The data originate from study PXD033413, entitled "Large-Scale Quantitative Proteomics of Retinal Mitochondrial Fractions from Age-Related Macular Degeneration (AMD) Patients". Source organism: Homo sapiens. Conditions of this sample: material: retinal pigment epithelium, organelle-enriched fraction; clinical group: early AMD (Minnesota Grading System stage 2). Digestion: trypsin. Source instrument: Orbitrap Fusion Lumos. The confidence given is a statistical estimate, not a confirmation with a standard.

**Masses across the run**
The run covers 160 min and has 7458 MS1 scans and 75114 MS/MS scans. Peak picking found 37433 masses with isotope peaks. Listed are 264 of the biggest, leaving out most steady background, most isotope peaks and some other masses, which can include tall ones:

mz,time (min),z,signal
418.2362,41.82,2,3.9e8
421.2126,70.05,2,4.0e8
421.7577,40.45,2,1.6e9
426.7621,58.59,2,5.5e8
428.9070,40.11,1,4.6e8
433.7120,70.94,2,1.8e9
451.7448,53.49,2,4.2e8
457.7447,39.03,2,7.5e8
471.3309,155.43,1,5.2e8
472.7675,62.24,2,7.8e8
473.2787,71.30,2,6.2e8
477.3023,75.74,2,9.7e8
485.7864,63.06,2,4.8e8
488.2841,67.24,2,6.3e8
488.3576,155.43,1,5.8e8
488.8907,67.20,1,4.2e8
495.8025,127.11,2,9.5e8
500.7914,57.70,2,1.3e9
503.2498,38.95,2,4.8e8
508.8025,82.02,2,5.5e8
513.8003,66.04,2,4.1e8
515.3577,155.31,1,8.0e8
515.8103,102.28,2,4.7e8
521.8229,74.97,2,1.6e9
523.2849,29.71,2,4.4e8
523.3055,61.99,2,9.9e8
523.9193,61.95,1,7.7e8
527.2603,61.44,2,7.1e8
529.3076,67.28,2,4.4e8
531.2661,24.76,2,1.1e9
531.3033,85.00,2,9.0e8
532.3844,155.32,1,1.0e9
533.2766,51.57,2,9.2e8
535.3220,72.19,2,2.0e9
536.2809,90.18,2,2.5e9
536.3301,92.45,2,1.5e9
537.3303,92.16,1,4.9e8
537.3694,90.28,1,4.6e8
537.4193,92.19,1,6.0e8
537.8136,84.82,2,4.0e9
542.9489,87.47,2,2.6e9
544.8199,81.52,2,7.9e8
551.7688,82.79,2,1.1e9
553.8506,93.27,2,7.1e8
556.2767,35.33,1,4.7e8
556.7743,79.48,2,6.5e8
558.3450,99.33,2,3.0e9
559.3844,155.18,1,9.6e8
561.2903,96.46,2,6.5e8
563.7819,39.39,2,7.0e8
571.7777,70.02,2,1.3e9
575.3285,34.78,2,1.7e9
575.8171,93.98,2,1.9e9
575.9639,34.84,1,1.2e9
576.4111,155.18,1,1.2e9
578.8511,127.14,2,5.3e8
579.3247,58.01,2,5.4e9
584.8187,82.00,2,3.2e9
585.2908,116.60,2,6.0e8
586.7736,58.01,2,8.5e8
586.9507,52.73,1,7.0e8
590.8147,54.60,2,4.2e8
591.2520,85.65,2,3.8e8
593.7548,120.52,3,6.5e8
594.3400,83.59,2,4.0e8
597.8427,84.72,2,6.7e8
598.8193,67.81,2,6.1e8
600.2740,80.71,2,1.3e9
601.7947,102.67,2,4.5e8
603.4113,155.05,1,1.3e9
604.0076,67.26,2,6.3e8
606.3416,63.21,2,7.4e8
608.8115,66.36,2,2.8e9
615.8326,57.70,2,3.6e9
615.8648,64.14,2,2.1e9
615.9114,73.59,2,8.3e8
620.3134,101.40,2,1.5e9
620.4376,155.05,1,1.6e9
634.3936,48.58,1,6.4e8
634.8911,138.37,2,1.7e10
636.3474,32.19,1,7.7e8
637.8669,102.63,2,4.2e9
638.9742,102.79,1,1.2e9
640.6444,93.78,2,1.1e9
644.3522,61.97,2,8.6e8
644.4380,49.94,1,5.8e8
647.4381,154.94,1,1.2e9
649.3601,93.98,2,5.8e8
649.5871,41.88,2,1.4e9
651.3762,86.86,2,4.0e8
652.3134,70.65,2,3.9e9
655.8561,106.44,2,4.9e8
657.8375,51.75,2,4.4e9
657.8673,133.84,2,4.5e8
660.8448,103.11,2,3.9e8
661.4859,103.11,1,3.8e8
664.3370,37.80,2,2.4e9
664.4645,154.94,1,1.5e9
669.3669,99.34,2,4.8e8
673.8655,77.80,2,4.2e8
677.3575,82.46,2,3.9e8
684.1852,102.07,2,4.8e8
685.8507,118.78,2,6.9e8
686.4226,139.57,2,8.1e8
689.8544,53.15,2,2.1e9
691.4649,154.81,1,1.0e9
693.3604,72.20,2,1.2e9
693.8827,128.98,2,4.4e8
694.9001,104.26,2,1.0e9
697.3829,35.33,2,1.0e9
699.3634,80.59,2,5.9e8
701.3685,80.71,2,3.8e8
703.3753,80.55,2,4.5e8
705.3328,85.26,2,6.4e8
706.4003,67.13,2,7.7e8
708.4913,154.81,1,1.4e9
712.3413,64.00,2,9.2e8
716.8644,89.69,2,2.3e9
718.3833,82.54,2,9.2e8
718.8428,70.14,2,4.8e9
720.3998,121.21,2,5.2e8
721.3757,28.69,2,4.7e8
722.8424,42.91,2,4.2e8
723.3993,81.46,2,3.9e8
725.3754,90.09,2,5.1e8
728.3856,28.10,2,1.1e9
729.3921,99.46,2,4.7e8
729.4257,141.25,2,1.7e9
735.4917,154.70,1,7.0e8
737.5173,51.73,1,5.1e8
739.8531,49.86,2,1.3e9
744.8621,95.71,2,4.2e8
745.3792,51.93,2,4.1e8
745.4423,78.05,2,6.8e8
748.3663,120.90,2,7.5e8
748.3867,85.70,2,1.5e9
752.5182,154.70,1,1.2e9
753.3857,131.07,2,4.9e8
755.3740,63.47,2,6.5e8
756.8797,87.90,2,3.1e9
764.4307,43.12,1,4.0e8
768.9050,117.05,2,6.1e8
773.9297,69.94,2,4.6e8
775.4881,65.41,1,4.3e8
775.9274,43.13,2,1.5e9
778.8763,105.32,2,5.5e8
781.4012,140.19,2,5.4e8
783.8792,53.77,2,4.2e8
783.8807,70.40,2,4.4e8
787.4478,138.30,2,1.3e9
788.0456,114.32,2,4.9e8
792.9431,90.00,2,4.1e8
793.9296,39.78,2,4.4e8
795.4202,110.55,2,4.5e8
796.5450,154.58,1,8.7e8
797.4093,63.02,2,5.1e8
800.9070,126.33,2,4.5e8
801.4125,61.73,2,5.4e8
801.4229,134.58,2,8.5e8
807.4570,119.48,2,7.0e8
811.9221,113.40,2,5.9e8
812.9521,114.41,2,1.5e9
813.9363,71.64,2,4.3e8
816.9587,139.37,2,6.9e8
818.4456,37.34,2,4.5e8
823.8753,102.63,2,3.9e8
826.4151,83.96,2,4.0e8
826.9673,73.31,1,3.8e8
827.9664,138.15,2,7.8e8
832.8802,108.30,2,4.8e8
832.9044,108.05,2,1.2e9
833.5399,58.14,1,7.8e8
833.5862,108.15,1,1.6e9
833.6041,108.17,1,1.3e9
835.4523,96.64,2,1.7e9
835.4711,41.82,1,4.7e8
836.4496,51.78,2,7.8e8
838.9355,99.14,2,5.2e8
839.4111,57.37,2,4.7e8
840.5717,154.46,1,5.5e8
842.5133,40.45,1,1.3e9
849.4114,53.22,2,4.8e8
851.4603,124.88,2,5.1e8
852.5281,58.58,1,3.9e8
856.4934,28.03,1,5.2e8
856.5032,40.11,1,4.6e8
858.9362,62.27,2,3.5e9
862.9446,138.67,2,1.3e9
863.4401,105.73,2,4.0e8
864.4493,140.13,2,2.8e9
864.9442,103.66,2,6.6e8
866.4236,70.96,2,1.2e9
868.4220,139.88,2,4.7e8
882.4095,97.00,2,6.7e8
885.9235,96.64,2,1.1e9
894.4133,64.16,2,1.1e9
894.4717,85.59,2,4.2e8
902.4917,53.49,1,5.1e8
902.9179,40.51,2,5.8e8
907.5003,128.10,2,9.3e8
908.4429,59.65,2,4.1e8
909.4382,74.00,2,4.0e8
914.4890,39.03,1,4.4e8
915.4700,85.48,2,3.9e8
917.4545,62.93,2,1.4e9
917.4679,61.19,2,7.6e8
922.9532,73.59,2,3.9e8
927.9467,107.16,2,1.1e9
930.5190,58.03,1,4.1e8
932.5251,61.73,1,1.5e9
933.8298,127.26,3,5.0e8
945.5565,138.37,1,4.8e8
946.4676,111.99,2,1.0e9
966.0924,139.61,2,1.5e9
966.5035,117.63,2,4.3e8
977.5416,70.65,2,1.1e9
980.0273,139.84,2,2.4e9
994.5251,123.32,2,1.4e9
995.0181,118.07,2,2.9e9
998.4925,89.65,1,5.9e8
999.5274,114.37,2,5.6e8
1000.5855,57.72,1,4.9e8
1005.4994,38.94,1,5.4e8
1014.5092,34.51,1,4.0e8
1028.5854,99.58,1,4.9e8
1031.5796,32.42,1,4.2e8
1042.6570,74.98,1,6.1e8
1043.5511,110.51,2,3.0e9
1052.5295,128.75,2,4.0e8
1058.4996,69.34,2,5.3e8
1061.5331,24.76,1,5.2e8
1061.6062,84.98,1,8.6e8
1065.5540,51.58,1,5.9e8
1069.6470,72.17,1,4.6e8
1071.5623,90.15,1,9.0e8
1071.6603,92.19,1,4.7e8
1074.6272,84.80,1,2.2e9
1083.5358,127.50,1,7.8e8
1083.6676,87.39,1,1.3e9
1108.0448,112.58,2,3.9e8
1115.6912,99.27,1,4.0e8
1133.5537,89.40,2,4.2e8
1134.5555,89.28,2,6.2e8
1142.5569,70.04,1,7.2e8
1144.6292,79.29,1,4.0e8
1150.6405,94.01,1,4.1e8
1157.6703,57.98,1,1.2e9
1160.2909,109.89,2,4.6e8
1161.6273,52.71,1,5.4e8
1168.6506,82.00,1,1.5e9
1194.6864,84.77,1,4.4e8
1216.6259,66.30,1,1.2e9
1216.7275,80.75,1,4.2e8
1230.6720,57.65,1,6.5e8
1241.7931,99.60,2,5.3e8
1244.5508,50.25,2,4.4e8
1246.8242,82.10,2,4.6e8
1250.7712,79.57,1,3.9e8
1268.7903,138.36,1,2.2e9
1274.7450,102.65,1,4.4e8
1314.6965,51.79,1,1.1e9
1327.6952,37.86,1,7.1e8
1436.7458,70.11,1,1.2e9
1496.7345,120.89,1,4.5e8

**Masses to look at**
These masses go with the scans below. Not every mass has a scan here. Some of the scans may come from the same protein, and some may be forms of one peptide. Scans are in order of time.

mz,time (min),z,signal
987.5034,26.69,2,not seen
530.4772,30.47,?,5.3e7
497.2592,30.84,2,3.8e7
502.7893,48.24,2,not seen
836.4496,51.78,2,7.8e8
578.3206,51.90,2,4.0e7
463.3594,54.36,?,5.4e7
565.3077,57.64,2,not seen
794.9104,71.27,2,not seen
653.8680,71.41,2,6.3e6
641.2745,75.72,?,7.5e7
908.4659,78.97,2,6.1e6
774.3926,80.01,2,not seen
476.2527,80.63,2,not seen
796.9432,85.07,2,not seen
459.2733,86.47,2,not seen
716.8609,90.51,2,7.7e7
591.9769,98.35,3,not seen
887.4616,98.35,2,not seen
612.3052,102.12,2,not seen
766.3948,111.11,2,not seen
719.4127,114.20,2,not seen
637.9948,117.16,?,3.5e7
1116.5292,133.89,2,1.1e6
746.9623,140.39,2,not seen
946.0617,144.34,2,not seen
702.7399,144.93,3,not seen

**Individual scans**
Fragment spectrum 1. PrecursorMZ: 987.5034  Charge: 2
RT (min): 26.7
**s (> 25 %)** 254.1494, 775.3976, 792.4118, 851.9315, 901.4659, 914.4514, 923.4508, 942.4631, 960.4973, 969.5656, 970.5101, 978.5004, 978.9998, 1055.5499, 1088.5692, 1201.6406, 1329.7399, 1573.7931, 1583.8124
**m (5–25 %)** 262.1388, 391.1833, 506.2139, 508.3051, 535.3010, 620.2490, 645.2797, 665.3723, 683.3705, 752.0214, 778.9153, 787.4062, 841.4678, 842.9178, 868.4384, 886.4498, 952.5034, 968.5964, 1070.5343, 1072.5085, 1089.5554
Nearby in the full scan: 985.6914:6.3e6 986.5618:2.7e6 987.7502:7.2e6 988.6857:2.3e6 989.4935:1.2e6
Suggested sequence: ATVEDEKLQGK(+42.05)INDEDK
Estimated probability: 85%
Peak assignments:
262.1388 → y2
391.1833 → y3
506.2139 → y4
620.2490 → y5
960.4973 → y8
1088.5692 → y9
1201.6406 → y10
1329.7399 → y11
665.3723 → y11^2
1573.7931 → y13
787.4062 → y13^2
851.9315 → y14^2
901.4659 → y15^2
645.2797 → b6
886.4498 → b8
1583.8124 → b14
792.4118 → b14^2
914.4514 → b16^2
1070.5343 → y9-H2O
842.9178 → y14-H2O^2
254.1494 → b3-H2O
868.4384 → b8-H2O
978.5004 → precursor-H2O^2
978.9998 → precursor-NH3^2

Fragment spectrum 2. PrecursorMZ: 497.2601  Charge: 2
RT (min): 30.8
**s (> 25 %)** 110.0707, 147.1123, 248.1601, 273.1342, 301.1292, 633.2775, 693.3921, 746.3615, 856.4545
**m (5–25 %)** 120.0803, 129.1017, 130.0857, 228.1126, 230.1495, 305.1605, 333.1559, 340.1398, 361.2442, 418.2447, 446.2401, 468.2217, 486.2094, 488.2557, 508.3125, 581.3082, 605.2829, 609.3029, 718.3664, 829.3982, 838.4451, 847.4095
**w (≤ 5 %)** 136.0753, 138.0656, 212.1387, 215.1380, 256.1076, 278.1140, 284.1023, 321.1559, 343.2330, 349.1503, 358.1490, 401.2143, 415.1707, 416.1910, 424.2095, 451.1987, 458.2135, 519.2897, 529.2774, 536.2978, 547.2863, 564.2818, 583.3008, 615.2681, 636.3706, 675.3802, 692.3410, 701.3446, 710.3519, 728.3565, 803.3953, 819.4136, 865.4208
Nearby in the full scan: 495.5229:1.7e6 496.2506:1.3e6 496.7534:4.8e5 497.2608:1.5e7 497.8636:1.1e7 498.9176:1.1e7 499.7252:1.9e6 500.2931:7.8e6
Suggested sequence: HYGGAFLTK
Estimated probability: 99%
Peak assignments:
147.1123 → y1
248.1601 → y2
361.2442 → y3
508.3125 → y4
636.3706 → y6
693.3921 → y7
856.4545 → y8
301.1292 → b2
358.1490 → b3
415.1707 → b4
486.2094 → b5
633.2775 → b6
746.3615 → b7
847.4095 → b8
424.2095 → b8^2
129.1017 → y1-H2O
130.0857 → y1-NH3
230.1495 → y2-H2O
343.2330 → y3-H2O
675.3802 → y7-H2O
838.4451 → y8-H2O
340.1398 → b3-H2O
615.2681 → b6-H2O
728.3565 → b7-H2O
829.3982 → b8-H2O
273.1342 → a2
458.2135 → a5
605.2829 → a6
718.3664 → a7
819.4136 → a8
488.2557 → precursor-H2O^2
215.1380 → internal LT
278.1140 → internal YGG
333.1559 → internal GGAF
349.1503 → internal YGGA
110.0707 → imm(H)
120.0803 → imm(F)
136.0753 → imm(Y)

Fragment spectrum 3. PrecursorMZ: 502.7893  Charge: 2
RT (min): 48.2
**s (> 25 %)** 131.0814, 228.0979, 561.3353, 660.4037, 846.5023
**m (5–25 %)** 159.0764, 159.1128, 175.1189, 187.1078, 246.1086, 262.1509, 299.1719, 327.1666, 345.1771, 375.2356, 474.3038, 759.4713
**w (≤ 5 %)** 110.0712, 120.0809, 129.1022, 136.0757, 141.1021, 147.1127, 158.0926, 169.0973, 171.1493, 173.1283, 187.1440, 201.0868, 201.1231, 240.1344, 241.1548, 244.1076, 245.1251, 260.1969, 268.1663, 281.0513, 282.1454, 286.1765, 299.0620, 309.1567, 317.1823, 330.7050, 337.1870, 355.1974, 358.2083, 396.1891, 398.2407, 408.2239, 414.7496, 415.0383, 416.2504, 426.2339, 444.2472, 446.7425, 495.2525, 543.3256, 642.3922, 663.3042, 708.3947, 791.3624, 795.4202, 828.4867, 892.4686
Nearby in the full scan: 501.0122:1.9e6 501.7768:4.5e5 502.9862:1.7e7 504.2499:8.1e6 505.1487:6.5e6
Suggested sequence: SASVVSVISR
Estimated probability: 99%
Peak assignments:
175.1189 → y1
262.1509 → y2
375.2356 → y3
474.3038 → y4
561.3353 → y5
660.4037 → y6
330.7050 → y6^2
759.4713 → y7
846.5023 → y8
159.0764 → b2
246.1086 → b3
345.1771 → b4
444.2472 → b5
158.0926 → y1-NH3
245.1251 → y2-NH3
358.2083 → y3-NH3
543.3256 → y5-H2O
642.3922 → y6-H2O
828.4867 → y8-H2O
414.7496 → y8-H2O^2
228.0979 → b3-H2O
327.1666 → b4-H2O
426.2339 → b5-H2O
131.0814 → a2
317.1823 → a4
416.2504 → a5
159.1128 → internal SV-CO
169.0973 → internal SV-H2O
173.1283 → internal IS-CO
187.1078 → internal SV
201.1231 → internal IS
268.1663 → internal SVV-H2O
286.1765 → internal SVV

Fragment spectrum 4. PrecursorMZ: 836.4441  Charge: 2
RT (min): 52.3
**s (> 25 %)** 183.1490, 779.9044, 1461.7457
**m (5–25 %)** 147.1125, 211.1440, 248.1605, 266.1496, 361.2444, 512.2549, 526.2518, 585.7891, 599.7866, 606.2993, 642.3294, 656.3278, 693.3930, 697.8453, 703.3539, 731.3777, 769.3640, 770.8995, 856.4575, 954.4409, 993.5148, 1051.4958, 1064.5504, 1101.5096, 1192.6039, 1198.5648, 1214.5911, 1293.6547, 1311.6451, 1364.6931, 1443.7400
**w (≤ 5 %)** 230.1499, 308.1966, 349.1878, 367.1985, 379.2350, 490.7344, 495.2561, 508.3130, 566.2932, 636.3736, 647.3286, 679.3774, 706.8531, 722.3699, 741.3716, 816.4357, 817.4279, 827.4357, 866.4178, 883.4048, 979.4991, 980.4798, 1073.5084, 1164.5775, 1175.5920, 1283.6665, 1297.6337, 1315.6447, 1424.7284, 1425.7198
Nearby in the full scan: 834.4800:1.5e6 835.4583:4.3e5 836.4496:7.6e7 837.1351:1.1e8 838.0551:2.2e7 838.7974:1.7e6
Compared with scan 2, this peptide measures about 678.37 Da heavier. The peaks in common include that scan's y1, y2, y3, y4, y6, y7 and y8. Shifted by that mass: that scan's b2 to 979.4991 (b9 here), b5 to 1164.5775 (b12 here), b6 to 1311.6451 (b13 here), b7 to 1424.7284 (b14 here).
Suggested sequence: LPPATQAHYGGAFLTK
Estimated probability: 99%
Peak assignments:
147.1125 → y1
248.1605 → y2
361.2444 → y3
508.3130 → y4
636.3736 → y6
693.3930 → y7
856.4575 → y8
993.5148 → y9
1064.5504 → y10
1192.6039 → y11
1293.6547 → y12
647.3286 → y12^2
1364.6931 → y13
1461.7457 → y14
731.3777 → y14^2
779.9044 → y15^2
211.1440 → b2
308.1966 → b3
379.2350 → b4
679.3774 → b7
816.4357 → b8
979.4991 → b9
1164.5775 → b12
1311.6451 → b13
656.3278 → b13^2
1424.7284 → b14
230.1499 → y2-H2O
1175.5920 → y11-NH3
1443.7400 → y14-H2O
722.3699 → y14-H2O^2
770.8995 → y15-H2O^2
183.1490 → a2
827.4357 → precursor-H2O^2
266.1496 → internal PPA
367.1985 → internal PPAT
495.2561 → internal PPATQ
566.2932 → internal PPATQA
606.2993 → internal PATQAH
1425.7198 → b14 isotope

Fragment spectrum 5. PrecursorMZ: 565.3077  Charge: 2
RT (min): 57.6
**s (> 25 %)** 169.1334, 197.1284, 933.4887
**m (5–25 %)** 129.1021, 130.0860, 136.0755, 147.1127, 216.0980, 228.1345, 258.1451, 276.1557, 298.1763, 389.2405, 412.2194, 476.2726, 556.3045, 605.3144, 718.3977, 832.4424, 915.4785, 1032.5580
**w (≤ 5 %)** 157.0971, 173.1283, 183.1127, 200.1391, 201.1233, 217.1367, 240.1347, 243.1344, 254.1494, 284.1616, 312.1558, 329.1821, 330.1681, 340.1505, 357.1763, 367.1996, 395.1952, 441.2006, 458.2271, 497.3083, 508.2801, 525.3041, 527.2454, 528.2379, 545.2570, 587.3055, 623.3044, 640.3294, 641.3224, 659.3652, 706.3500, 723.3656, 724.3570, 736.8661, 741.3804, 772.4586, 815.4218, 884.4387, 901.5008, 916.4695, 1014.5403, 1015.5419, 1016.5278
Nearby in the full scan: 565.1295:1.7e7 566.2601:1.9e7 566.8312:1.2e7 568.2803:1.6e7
Suggested sequence: PVTNLESLEK
Estimated probability: 99%
Peak assignments:
147.1127 → y1
276.1557 → y2
389.2405 → y3
476.2726 → y4
605.3144 → y5
718.3977 → y6
832.4424 → y7
933.4887 → y8
1032.5580 → y9
197.1284 → b2
298.1763 → b3
412.2194 → b4
525.3041 → b5
741.3804 → b7
129.1021 → y1-H2O
130.0860 → y1-NH3
258.1451 → y2-H2O
587.3055 → y5-H2O
815.4218 → y7-NH3
915.4785 → y8-H2O
916.4695 → y8-NH3
1014.5403 → y9-H2O
395.1952 → b4-NH3
508.2801 → b5-NH3
723.3656 → b7-H2O
724.3570 → b7-NH3
169.1334 → a2
497.3083 → a5
556.3045 → precursor-H2O^2
173.1283 → internal VT-CO
183.1127 → internal VT-H2O
200.1391 → internal NL-CO
201.1233 → internal VT
216.0980 → internal TN
228.1345 → internal NL
243.1344 → internal LE
312.1558 → internal LES-H2O
329.1821 → internal TNL
330.1681 → internal LES
357.1763 → internal NLE
458.2271 → internal TNLE

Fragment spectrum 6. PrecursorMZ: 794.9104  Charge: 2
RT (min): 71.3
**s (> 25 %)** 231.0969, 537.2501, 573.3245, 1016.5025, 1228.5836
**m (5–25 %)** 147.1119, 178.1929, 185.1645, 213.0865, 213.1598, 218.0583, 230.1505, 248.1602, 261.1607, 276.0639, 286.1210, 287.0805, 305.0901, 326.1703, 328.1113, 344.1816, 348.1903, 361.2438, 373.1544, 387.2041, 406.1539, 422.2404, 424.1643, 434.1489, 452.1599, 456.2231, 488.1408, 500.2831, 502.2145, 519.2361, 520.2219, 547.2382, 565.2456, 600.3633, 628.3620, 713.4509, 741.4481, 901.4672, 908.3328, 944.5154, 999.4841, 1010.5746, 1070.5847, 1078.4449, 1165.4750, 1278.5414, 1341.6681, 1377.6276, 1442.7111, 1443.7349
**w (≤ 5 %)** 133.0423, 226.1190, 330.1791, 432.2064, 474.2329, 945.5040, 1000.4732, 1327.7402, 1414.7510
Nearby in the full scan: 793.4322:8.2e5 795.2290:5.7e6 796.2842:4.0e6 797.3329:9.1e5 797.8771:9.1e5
Suggested sequence: RIMNLIC(+57.02)DPDLTK
Estimated probability: 99%
Peak assignments:
147.1119 → y1
248.1602 → y2
361.2438 → y3
573.3245 → y5
628.3620 → b5
741.4481 → b6
901.4672 → b7
1016.5025 → b8
1228.5836 → b10
1341.6681 → b11
1442.7111 → b12
230.1505 → y2-H2O
999.4841 → b8-NH3
600.3633 → a5
713.4509 → a6
213.0865 → internal DP
276.0639 → internal C(+57.02)D
326.1703 → internal PDL
328.1113 → internal DPD
387.2041 → internal LIC(+57.02)
133.0423 → imm(C(cam))

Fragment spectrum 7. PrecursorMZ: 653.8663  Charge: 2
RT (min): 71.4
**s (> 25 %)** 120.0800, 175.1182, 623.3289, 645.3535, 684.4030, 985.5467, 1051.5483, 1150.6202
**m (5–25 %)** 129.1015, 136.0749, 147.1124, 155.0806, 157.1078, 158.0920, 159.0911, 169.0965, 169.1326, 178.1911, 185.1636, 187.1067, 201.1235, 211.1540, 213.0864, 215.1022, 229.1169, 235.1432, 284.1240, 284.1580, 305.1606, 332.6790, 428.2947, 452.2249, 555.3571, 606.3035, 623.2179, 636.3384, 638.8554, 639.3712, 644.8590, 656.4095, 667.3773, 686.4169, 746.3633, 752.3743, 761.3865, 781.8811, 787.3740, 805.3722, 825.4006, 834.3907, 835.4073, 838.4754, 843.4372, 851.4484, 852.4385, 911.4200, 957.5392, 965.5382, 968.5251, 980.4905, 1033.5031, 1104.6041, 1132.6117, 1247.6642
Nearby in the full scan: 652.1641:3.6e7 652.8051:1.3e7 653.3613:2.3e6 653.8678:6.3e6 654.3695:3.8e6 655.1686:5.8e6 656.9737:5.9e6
Suggested sequence: RVSIVEPGFFR
Estimated probability: 99%
Peak assignments:
175.1182 → y1
623.3289 → y5
752.3743 → y6
851.4484 → y7
1051.5483 → y9
1150.6202 → y10
555.3571 → b5
684.4030 → b6
838.4754 → b8
985.5467 → b9
1132.6117 → b10
157.1078 → y1-H2O
158.0920 → y1-NH3
305.1606 → y2-NH3
452.2249 → y3-NH3
606.3035 → y5-NH3
667.3773 → b6-NH3
968.5251 → b9-NH3
656.4095 → a6
644.8590 → precursor-H2O^2
645.3535 → precursor-NH3^2
155.0806 → internal PG
169.0965 → internal VS-H2O
187.1067 → internal VS
201.1235 → internal SI
229.1169 → internal VE
284.1240 → internal EPG
120.0800 → imm(F)

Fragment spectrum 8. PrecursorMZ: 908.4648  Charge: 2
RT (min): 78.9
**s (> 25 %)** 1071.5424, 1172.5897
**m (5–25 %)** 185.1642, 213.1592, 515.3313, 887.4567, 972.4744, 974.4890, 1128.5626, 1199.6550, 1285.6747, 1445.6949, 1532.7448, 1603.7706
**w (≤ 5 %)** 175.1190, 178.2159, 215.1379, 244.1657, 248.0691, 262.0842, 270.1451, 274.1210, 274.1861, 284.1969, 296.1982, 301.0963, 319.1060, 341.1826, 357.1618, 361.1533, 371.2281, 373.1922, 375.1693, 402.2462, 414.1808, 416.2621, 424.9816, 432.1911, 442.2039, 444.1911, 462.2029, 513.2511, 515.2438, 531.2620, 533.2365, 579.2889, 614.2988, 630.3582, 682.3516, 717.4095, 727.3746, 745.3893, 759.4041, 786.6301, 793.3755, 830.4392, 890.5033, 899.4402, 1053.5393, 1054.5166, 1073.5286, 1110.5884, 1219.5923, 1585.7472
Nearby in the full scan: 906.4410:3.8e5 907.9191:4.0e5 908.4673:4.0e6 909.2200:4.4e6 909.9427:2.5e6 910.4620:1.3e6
Suggested sequence: VLASC(+57.02)LTPSGAEDLQRV
Estimated probability: 99%
Peak assignments:
274.1861 → y2
402.2462 → y3
515.3313 → y4
630.3582 → y5
759.4041 → y6
830.4392 → y7
887.4567 → y8
974.4890 → y9
1071.5424 → y10
1172.5897 → y11
1285.6747 → y12
1445.6949 → y13
1532.7448 → y14
1603.7706 → y15
213.1592 → b2
284.1969 → b3
371.2281 → b4
531.2620 → b5
745.3893 → b7
1053.5393 → y10-H2O
1054.5166 → y10-NH3
1585.7472 → y15-H2O
793.3755 → y15-H2O^2
513.2511 → b5-H2O
727.3746 → b7-H2O
185.1642 → a2
215.1379 → internal LT
248.0691 → internal SC(+57.02)
274.1210 → internal C(+57.02)L
301.0963 → internal ASC(+57.02)-H2O
319.1060 → internal ASC(+57.02)
357.1618 → internal C(+57.02)LT-H2O
361.1533 → internal SC(+57.02)L
375.1693 → internal C(+57.02)LT
432.1911 → internal LASC(+57.02)
462.2029 → internal SC(+57.02)LT

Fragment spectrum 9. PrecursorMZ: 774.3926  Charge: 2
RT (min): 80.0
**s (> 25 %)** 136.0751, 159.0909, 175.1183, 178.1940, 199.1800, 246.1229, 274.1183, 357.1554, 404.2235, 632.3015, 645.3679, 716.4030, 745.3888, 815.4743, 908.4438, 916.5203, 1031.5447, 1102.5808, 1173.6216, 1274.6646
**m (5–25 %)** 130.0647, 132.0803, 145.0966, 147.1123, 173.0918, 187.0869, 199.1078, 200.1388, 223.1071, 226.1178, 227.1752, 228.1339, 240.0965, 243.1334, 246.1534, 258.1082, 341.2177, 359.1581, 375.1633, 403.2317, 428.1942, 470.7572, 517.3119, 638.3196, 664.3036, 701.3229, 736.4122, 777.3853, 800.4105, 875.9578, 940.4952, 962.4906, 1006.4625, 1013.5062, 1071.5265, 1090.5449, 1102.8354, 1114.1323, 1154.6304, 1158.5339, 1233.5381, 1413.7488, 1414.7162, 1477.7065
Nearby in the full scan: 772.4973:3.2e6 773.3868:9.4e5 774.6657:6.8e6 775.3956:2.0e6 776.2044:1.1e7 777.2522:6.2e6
Suggested sequence: SWTAADTVAQITQR
Estimated probability: 99%
Peak assignments:
175.1183 → y1
404.2235 → y3
517.3119 → y4
645.3679 → y5
716.4030 → y6
815.4743 → y7
916.5203 → y8
1031.5447 → y9
1102.5808 → y10
1173.6216 → y11
1274.6646 → y12
274.1183 → b2
375.1633 → b3
357.1554 → b3-H2O
428.1942 → b4-H2O
246.1229 → a2
145.0966 → internal TA-CO
173.0918 → internal TA
258.1082 → internal AAD
359.1581 → internal TAAD
159.0909 → imm(W)

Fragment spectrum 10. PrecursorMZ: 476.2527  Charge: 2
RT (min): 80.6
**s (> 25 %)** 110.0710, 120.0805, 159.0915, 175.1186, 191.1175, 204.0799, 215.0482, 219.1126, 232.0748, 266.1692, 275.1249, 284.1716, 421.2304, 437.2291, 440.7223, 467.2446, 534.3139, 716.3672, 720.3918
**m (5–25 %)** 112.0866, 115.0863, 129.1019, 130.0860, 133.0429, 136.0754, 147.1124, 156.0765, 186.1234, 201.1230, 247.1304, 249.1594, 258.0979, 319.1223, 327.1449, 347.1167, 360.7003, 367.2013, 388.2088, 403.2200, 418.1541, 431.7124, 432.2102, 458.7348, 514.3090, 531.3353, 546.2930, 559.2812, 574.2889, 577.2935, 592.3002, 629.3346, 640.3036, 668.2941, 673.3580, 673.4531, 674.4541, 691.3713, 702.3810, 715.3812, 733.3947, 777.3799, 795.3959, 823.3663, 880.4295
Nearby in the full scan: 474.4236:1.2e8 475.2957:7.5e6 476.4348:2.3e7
Suggested sequence: unidentified

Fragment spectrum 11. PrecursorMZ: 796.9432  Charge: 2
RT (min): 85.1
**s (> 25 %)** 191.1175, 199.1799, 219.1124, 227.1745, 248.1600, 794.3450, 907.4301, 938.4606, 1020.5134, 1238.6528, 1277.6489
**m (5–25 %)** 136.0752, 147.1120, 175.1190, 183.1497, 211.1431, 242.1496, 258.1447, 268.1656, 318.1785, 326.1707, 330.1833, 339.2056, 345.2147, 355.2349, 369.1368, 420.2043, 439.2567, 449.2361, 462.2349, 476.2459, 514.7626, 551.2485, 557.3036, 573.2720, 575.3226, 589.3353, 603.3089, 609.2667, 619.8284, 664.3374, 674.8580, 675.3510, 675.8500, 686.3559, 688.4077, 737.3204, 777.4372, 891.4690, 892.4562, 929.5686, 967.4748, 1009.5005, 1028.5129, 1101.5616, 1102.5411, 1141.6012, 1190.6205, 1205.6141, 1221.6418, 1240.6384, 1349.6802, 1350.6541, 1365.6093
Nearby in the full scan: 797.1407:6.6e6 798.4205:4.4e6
Suggested sequence: ILQPIHNLLMGDTK
Estimated probability: 99%
Peak assignments:
147.1120 → y1
248.1600 → y2
420.2043 → y4
551.2485 → y5
664.3374 → y6
891.4690 → y8
1028.5129 → y9
514.7626 → y9^2
1141.6012 → y10
1238.6528 → y11
619.8284 → y11^2
227.1745 → b2
355.2349 → b3
929.5686 → b8
1221.6418 → y11-NH3
1349.6802 → y12-NH3
674.8580 → y12-H2O^2
675.3510 → y12-NH3^2
199.1799 → a2
675.8500 → y12-NH3^2 isotope

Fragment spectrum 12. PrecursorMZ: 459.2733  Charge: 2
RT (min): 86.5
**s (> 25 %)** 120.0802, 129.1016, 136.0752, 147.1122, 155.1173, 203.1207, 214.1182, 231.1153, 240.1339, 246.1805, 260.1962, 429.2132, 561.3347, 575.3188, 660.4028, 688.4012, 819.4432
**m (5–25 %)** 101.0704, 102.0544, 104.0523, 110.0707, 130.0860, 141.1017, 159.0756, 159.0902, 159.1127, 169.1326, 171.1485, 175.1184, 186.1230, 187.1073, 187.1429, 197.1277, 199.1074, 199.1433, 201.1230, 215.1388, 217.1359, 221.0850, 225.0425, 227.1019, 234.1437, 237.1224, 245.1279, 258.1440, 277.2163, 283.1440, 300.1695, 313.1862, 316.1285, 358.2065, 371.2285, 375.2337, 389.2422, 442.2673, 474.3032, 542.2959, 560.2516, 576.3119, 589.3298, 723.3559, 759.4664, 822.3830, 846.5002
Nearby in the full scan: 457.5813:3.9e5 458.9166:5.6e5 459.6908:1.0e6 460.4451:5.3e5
Against scan 3, this peptide measures about 87.03 Da lighter. The peaks in common include scan 3's y1, y3, y4, y5, y6, y7 and y8. Shifted by that mass: scan 3's b3 to 159.0756 (b2 here), b4 to 258.1440 (b3 here).
Suggested sequence: ASVVSVISR
Estimated probability: 99%
Peak assignments:
175.1184 → y1
375.2337 → y3
474.3032 → y4
561.3347 → y5
660.4028 → y6
759.4664 → y7
846.5002 → y8
159.0756 → b2
258.1440 → b3
358.2065 → y3-NH3
371.2285 → y7-H2O^2
240.1339 → b3-H2O

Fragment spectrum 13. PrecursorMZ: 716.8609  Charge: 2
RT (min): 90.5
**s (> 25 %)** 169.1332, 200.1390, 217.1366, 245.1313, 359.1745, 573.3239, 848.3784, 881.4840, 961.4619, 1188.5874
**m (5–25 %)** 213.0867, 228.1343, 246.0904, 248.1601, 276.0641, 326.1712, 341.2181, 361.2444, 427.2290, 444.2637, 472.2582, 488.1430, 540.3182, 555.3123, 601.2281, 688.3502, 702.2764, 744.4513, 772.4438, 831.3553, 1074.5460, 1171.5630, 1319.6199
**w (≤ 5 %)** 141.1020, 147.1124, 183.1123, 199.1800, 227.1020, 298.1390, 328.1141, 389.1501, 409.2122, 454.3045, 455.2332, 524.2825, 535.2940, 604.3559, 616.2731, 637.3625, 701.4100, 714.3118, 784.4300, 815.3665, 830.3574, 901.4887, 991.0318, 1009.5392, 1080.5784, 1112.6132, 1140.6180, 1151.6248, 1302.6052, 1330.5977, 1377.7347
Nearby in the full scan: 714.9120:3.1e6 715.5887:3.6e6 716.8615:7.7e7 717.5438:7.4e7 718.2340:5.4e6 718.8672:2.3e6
Against scan 6, this peptide measures about 156.10 Da lighter. Recurring here: that scan's y1, y2, y3 and y5. Moved by the same mass: scan 6's b5 to 472.2582 (b4 here).
Suggested sequence: IMNLIC(+57.02)DPDLTK
Estimated probability: 99%
Peak assignments:
147.1124 → y1
248.1601 → y2
361.2444 → y3
573.3239 → y5
688.3502 → y6
848.3784 → y7
961.4619 → y8
1074.5460 → y9
1188.5874 → y10
1319.6199 → y11
245.1313 → b2
359.1745 → b3
472.2582 → b4
555.3123 → y5-H2O
831.3553 → y7-NH3
1171.5630 → y10-NH3
1302.6052 → y11-NH3
455.2332 → b4-NH3
217.1366 → a2
444.2637 → a4
200.1390 → internal NL-CO
213.0867 → internal DP
228.1343 → internal NL
246.0904 → internal MN
276.0641 → internal C(+57.02)D
326.1712 → internal PDL
328.1141 → internal DPD
341.2181 → internal NLI
389.1501 → internal IC(+57.02)D
488.1430 → internal C(+57.02)DPD

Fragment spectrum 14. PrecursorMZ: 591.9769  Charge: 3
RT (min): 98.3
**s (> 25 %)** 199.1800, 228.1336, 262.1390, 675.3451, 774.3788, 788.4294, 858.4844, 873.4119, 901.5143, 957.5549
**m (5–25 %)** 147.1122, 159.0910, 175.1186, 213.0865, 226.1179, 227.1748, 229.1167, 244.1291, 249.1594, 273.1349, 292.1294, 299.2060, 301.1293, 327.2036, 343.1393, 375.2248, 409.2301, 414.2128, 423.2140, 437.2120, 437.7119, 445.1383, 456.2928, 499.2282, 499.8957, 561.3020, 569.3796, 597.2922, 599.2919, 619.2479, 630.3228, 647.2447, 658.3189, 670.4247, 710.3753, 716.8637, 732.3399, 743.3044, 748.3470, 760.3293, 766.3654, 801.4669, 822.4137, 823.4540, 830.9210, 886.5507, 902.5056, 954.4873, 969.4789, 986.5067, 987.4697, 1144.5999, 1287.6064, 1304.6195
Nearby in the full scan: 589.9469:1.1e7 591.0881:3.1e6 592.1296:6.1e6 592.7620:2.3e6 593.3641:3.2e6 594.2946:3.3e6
Suggested sequence: ILDKC(+57.02)NEIINWLDK
Estimated probability: 99%
Peak assignments:
147.1122 → y1
262.1390 → y2
375.2248 → y3
561.3020 → y4
675.3451 → y5
788.4294 → y6
901.5143 → y7
1144.5999 → y9
1304.6195 → y10
716.8637 → y11^2
774.3788 → y12^2
830.9210 → y13^2
227.1748 → b2
630.3228 → b5
873.4119 → b7
437.2120 → b7^2
986.5067 → b8
244.1291 → y2-H2O
658.3189 → y5-NH3
1287.6064 → y10-NH3
822.4137 → y13-NH3^2
969.4789 → b8-NH3
199.1800 → a2
228.1336 → internal IN
229.1167 → internal LD
273.1349 → internal NW-CO
301.1293 → internal NW
414.2128 → internal INW
159.0910 → imm(W)
Looks chimeric with: SSEMGIENVILGMPHR [z=3] - y1 175.1186, y3 409.2301, y5 597.2922, y6 710.3753, y7 823.4540

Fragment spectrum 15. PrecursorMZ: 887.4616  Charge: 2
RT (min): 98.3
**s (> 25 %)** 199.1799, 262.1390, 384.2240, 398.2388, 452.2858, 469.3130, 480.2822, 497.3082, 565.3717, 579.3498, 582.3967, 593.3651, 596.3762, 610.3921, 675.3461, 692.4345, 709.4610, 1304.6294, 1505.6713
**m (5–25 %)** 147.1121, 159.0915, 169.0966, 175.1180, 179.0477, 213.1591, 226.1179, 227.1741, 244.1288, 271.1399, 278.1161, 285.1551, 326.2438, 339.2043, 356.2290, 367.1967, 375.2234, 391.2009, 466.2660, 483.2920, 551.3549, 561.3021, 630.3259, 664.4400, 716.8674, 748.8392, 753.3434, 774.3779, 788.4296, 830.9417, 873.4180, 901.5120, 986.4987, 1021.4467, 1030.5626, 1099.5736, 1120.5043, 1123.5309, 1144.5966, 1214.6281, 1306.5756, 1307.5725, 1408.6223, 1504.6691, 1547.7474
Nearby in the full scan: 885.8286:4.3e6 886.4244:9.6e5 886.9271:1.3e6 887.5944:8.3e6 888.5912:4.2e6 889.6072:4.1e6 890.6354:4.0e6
Same neutral mass as scan 14, in a different charge state and at about the same time. The peaks in common include that scan's y4, y5, y6, y7, y9, y10, y11^2 and y12^2.
Suggested sequence: ILDKC(+57.02)NEIINWLDK
Estimated probability: 99%
Peak assignments:
147.1121 → y1
262.1390 → y2
375.2234 → y3
561.3021 → y4
675.3461 → y5
788.4296 → y6
901.5120 → y7
1030.5626 → y8
1144.5966 → y9
1304.6294 → y10
716.8674 → y11^2
1547.7474 → y12
774.3779 → y12^2
227.1741 → b2
630.3259 → b5
873.4180 → b7
986.4987 → b8
1099.5736 → b9
244.1288 → y2-H2O
452.2858 → b4-H2O
199.1799 → a2
159.0915 → imm(W)

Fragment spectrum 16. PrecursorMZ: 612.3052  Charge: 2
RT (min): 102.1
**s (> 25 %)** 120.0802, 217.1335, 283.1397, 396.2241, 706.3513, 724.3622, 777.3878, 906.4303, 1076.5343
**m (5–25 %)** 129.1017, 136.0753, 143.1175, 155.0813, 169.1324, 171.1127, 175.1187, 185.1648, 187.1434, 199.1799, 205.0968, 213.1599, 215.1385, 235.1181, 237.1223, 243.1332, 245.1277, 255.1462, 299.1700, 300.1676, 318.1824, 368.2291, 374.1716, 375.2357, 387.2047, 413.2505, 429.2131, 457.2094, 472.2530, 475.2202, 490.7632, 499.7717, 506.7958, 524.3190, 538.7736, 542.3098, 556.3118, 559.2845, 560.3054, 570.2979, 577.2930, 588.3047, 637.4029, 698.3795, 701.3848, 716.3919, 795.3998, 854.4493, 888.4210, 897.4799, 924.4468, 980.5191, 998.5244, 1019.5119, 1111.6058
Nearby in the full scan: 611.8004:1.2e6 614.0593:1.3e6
Suggested sequence: FGLEAFSD(-18.01)SLR
Estimated probability: 85%
Peak assignments:
175.1187 → y1
375.2357 → y3
472.2530 → y4
559.2845 → y5
706.3513 → y6
777.3878 → y7
906.4303 → y8
1019.5119 → y9
1076.5343 → y10
538.7736 → y10^2
205.0968 → b2
318.1824 → b3
888.4210 → y8-H2O
300.1676 → b3-H2O
429.2131 → b4-H2O
120.0802 → imm(F)

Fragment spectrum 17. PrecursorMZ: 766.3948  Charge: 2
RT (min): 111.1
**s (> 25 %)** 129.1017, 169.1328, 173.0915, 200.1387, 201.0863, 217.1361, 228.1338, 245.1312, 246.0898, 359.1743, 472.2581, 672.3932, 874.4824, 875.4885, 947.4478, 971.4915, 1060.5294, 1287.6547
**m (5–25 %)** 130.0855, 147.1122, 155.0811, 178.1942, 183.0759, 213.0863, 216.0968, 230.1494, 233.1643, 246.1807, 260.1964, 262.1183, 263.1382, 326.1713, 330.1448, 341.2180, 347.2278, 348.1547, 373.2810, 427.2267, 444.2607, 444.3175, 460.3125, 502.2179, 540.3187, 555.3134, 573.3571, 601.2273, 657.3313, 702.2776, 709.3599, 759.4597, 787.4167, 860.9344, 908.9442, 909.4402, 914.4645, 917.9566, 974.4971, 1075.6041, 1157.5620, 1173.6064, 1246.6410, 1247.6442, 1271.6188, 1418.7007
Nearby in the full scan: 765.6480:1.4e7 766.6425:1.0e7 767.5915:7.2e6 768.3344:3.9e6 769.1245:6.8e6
Compared with scan 13, this peptide measures about 99.07 Da heavier. The peaks in common include that scan's b2, b3 and b4. Moved by the same mass: that scan's y1 to 246.1807 (y2 here), y2 to 347.2278 (y3 here), y3 to 460.3125 (y4 here), y5 to 672.3932 (y6 here), y6 to 787.4167 (y7 here).
Suggested sequence: IMNLIC(+57.02)DPDLTKV
Estimated probability: 99%
Peak assignments:
246.1807 → y2
347.2278 → y3
460.3125 → y4
672.3932 → y6
787.4167 → y7
947.4478 → y8
1060.5294 → y9
1173.6064 → y10
1287.6547 → y11
1418.7007 → y12
245.1312 → b2
359.1743 → b3
472.2581 → b4
217.1361 → a2
444.2607 → a4
200.1387 → internal NL-CO
213.0863 → internal DP
228.1338 → internal NL
230.1494 → internal TK
246.0898 → internal MN
326.1713 → internal PDL
341.2180 → internal NLI
555.3134 → internal PDLTK

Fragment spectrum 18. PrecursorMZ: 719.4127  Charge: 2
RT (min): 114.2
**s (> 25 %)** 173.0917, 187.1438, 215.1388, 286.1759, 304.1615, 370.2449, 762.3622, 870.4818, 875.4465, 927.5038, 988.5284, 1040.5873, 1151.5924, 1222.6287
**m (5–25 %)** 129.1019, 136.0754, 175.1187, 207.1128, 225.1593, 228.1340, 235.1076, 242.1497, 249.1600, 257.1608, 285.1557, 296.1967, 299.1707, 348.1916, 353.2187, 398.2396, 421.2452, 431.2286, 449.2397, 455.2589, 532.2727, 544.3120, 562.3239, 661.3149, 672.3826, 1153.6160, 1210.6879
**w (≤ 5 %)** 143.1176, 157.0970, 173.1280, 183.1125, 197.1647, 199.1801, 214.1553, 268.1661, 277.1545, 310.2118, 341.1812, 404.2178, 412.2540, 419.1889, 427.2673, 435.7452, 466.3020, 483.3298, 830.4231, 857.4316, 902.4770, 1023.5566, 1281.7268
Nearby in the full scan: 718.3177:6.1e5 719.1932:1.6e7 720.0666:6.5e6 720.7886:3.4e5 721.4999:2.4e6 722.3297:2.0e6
Suggested sequence: GVAGIIGPTPWLTR
Estimated probability: 99%
Peak assignments:
175.1187 → y1
672.3826 → y5
870.4818 → y7
435.7452 → y7^2
927.5038 → y8
1040.5873 → y9
1210.6879 → y11
1281.7268 → y12
157.0970 → b2
228.1340 → b3
285.1557 → b4
398.2396 → b5
1023.5566 → y9-NH3
129.1019 → a2
257.1608 → a4
370.2449 → a5
242.1497 → internal AGI
268.1661 → internal IGP

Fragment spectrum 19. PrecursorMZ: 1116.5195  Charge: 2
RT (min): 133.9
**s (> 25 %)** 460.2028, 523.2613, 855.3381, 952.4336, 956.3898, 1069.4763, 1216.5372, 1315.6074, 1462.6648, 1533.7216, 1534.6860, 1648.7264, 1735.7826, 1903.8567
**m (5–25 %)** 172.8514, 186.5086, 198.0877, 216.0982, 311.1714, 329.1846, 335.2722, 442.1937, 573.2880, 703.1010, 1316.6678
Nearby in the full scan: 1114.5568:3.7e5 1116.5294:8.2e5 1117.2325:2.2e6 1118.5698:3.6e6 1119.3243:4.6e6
Suggested sequence: QSLPASN(+0.98)AFVFITGC(+57.02)DSGFGR
Estimated probability: 95%
Peak assignments:
523.2613 → y5
855.3381 → y8
956.3898 → y9
1069.4763 → y10
1216.5372 → y11
1315.6074 → y12
1462.6648 → y13
1533.7216 → y14
1648.7264 → y15
1735.7826 → y16
1903.8567 → y18
952.4336 → y18^2
216.0982 → b2
329.1846 → b3
198.0877 → b2-H2O
311.1714 → b3-H2O
442.1937 → internal PASN(+0.98)A

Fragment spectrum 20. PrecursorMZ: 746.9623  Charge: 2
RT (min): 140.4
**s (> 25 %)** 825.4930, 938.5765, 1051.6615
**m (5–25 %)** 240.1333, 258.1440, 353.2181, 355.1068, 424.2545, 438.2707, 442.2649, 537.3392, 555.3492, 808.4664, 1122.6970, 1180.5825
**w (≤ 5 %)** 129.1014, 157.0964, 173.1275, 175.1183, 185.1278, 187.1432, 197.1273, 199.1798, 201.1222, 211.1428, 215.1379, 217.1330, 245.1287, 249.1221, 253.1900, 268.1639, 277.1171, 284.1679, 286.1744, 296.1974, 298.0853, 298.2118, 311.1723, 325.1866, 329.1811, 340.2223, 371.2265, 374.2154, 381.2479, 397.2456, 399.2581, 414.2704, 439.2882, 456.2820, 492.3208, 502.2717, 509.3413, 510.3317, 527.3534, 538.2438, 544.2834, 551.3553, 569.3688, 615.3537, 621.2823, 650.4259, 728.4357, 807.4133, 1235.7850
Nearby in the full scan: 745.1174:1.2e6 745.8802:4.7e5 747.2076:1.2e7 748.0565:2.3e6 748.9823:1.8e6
Suggested sequence: GVTLALLPLLQQAR
Estimated probability: 99%
Peak assignments:
175.1183 → y1
374.2154 → y3
502.2717 → y4
615.3537 → y5
728.4357 → y6
825.4930 → y7
938.5765 → y8
1051.6615 → y9
1122.6970 → y10
1235.7850 → y11
157.0964 → b2
258.1440 → b3
371.2265 → b4
442.2649 → b5
555.3492 → b6
808.4664 → y7-NH3
240.1333 → b3-H2O
353.2181 → b4-H2O
424.2545 → b5-H2O
537.3392 → b6-H2O
650.4259 → b7-H2O
129.1014 → a2
414.2704 → a5
527.3534 → a6
173.1275 → internal VT-CO
185.1278 → internal LA
187.1432 → internal TL-CO
197.1273 → internal TL-H2O
201.1222 → internal VT
211.1428 → internal LP
215.1379 → internal TL
268.1639 → internal TLA-H2O
286.1744 → internal TLA
298.2118 → internal LAL
399.2581 → internal TLAL

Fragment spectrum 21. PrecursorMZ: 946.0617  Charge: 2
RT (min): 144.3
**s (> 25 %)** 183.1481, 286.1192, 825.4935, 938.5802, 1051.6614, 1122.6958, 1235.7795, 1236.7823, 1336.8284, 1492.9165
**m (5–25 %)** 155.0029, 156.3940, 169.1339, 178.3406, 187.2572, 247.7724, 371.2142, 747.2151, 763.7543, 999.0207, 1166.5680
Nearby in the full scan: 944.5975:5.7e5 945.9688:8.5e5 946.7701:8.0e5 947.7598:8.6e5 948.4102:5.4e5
Against scan 20, the neutral mass is about 398.20 Da heavier. Recurring here: scan 20's y7, y8, y9, y10 and y11.
Suggested sequence: MGPIGVTLALLPLLQQAR
Estimated probability: 90%
Peak assignments:
825.4935 → y7
938.5802 → y8
1051.6614 → y9
1122.6958 → y10
1235.7795 → y11
1336.8284 → y12
1492.9165 → y14
286.1192 → b3
1236.7823 → y11 isotope

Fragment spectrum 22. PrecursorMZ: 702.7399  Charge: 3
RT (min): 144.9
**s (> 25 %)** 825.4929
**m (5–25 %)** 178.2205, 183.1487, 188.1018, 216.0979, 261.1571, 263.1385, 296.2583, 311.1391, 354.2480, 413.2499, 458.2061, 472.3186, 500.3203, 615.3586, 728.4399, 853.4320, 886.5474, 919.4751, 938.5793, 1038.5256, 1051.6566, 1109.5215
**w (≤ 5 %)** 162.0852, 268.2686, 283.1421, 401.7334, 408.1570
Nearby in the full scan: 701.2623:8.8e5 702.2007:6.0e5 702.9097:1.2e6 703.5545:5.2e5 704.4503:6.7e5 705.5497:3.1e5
Compared with scan 21, this peptide measures about 215.09 Da heavier. Shared peaks include scan 21's y7, y8 and y9.
Suggested sequence: NTMGPIGVTLALLPLLQQAR
Estimated probability: 90%
Peak assignments:
615.3586 → y5
728.4399 → y6
825.4929 → y7
413.2499 → y7^2
938.5793 → y8
1051.6566 → y9
216.0979 → b2
1038.5256 → b11-NH3
188.1018 → a2

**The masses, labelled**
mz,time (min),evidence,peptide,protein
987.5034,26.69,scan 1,ATVEDEKLQGK(+42.05)INDEDK,HSPA8
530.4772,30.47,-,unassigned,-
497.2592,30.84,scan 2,HYGGAFLTK,RDH5
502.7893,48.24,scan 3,SASVVSVISR,DAD1
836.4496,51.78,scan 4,LPPATQAHYGGAFLTK,RDH5
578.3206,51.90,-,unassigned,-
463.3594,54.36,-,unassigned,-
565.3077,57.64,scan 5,PVTNLESLEK,RDH5
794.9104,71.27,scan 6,RIMNLIC(+57.02)DPDLTK,RDH5
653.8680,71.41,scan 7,RVSIVEPGFFR,RDH5
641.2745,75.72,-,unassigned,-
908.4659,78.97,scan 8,VLASC(+57.02)LTPSGAEDLQRV,RDH5
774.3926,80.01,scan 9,SWTAADTVAQITQR,HLA-F
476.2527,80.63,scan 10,unassigned,-
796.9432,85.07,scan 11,ILQPIHNLLMGDTK,COMT
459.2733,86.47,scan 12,ASVVSVISR,DAD1
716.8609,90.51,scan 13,IMNLIC(+57.02)DPDLTK,RDH5
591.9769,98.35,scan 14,ILDKC(+57.02)NEIINWLDK,HSPA8
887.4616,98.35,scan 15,ILDKC(+57.02)NEIINWLDK,HSPA8
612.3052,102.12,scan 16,FGLEAFSD(-18.01)SLR,RDH5
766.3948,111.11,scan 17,IMNLIC(+57.02)DPDLTKV,RDH5
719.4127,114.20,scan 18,GVAGIIGPTPWLTR,RDH5
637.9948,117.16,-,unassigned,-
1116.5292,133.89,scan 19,QSLPASN(+0.98)AFVFITGC(+57.02)DSGFGR,RDH5
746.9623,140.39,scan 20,GVTLALLPLLQQAR,RDH5
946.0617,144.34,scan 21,MGPIGVTLALLPLLQQAR,RDH5
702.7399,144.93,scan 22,NTMGPIGVTLALLPLLQQAR,RDH5

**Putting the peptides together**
- Scans 1, 14 and 15: 2 peptides of Heat shock cognate 71 kDa protein (HSPA8, P11142). These scans cover residues 551-567 and 570-583 of its 646 residues.
- Scans 2, 4, 5, 6, 7, 8, 13, 16, 17, 18, 19, 20, 21 and 22: 14 peptides of Retinol dehydrogenase 5 (RDH5, Q92781). These scans cover residues 22-42, 55-71, 113-126, 136-155, 180-190, 199-209, 211-220, 229-244 and 251-264 of its 318 residues.
- Scans 3 and 12: 2 peptides of Dolichyl-diphosphooligosaccharide--protein glycosyltransferase subunit DAD1 (DAD1, P61803). These scans cover residues 2-11 of its 113 residues.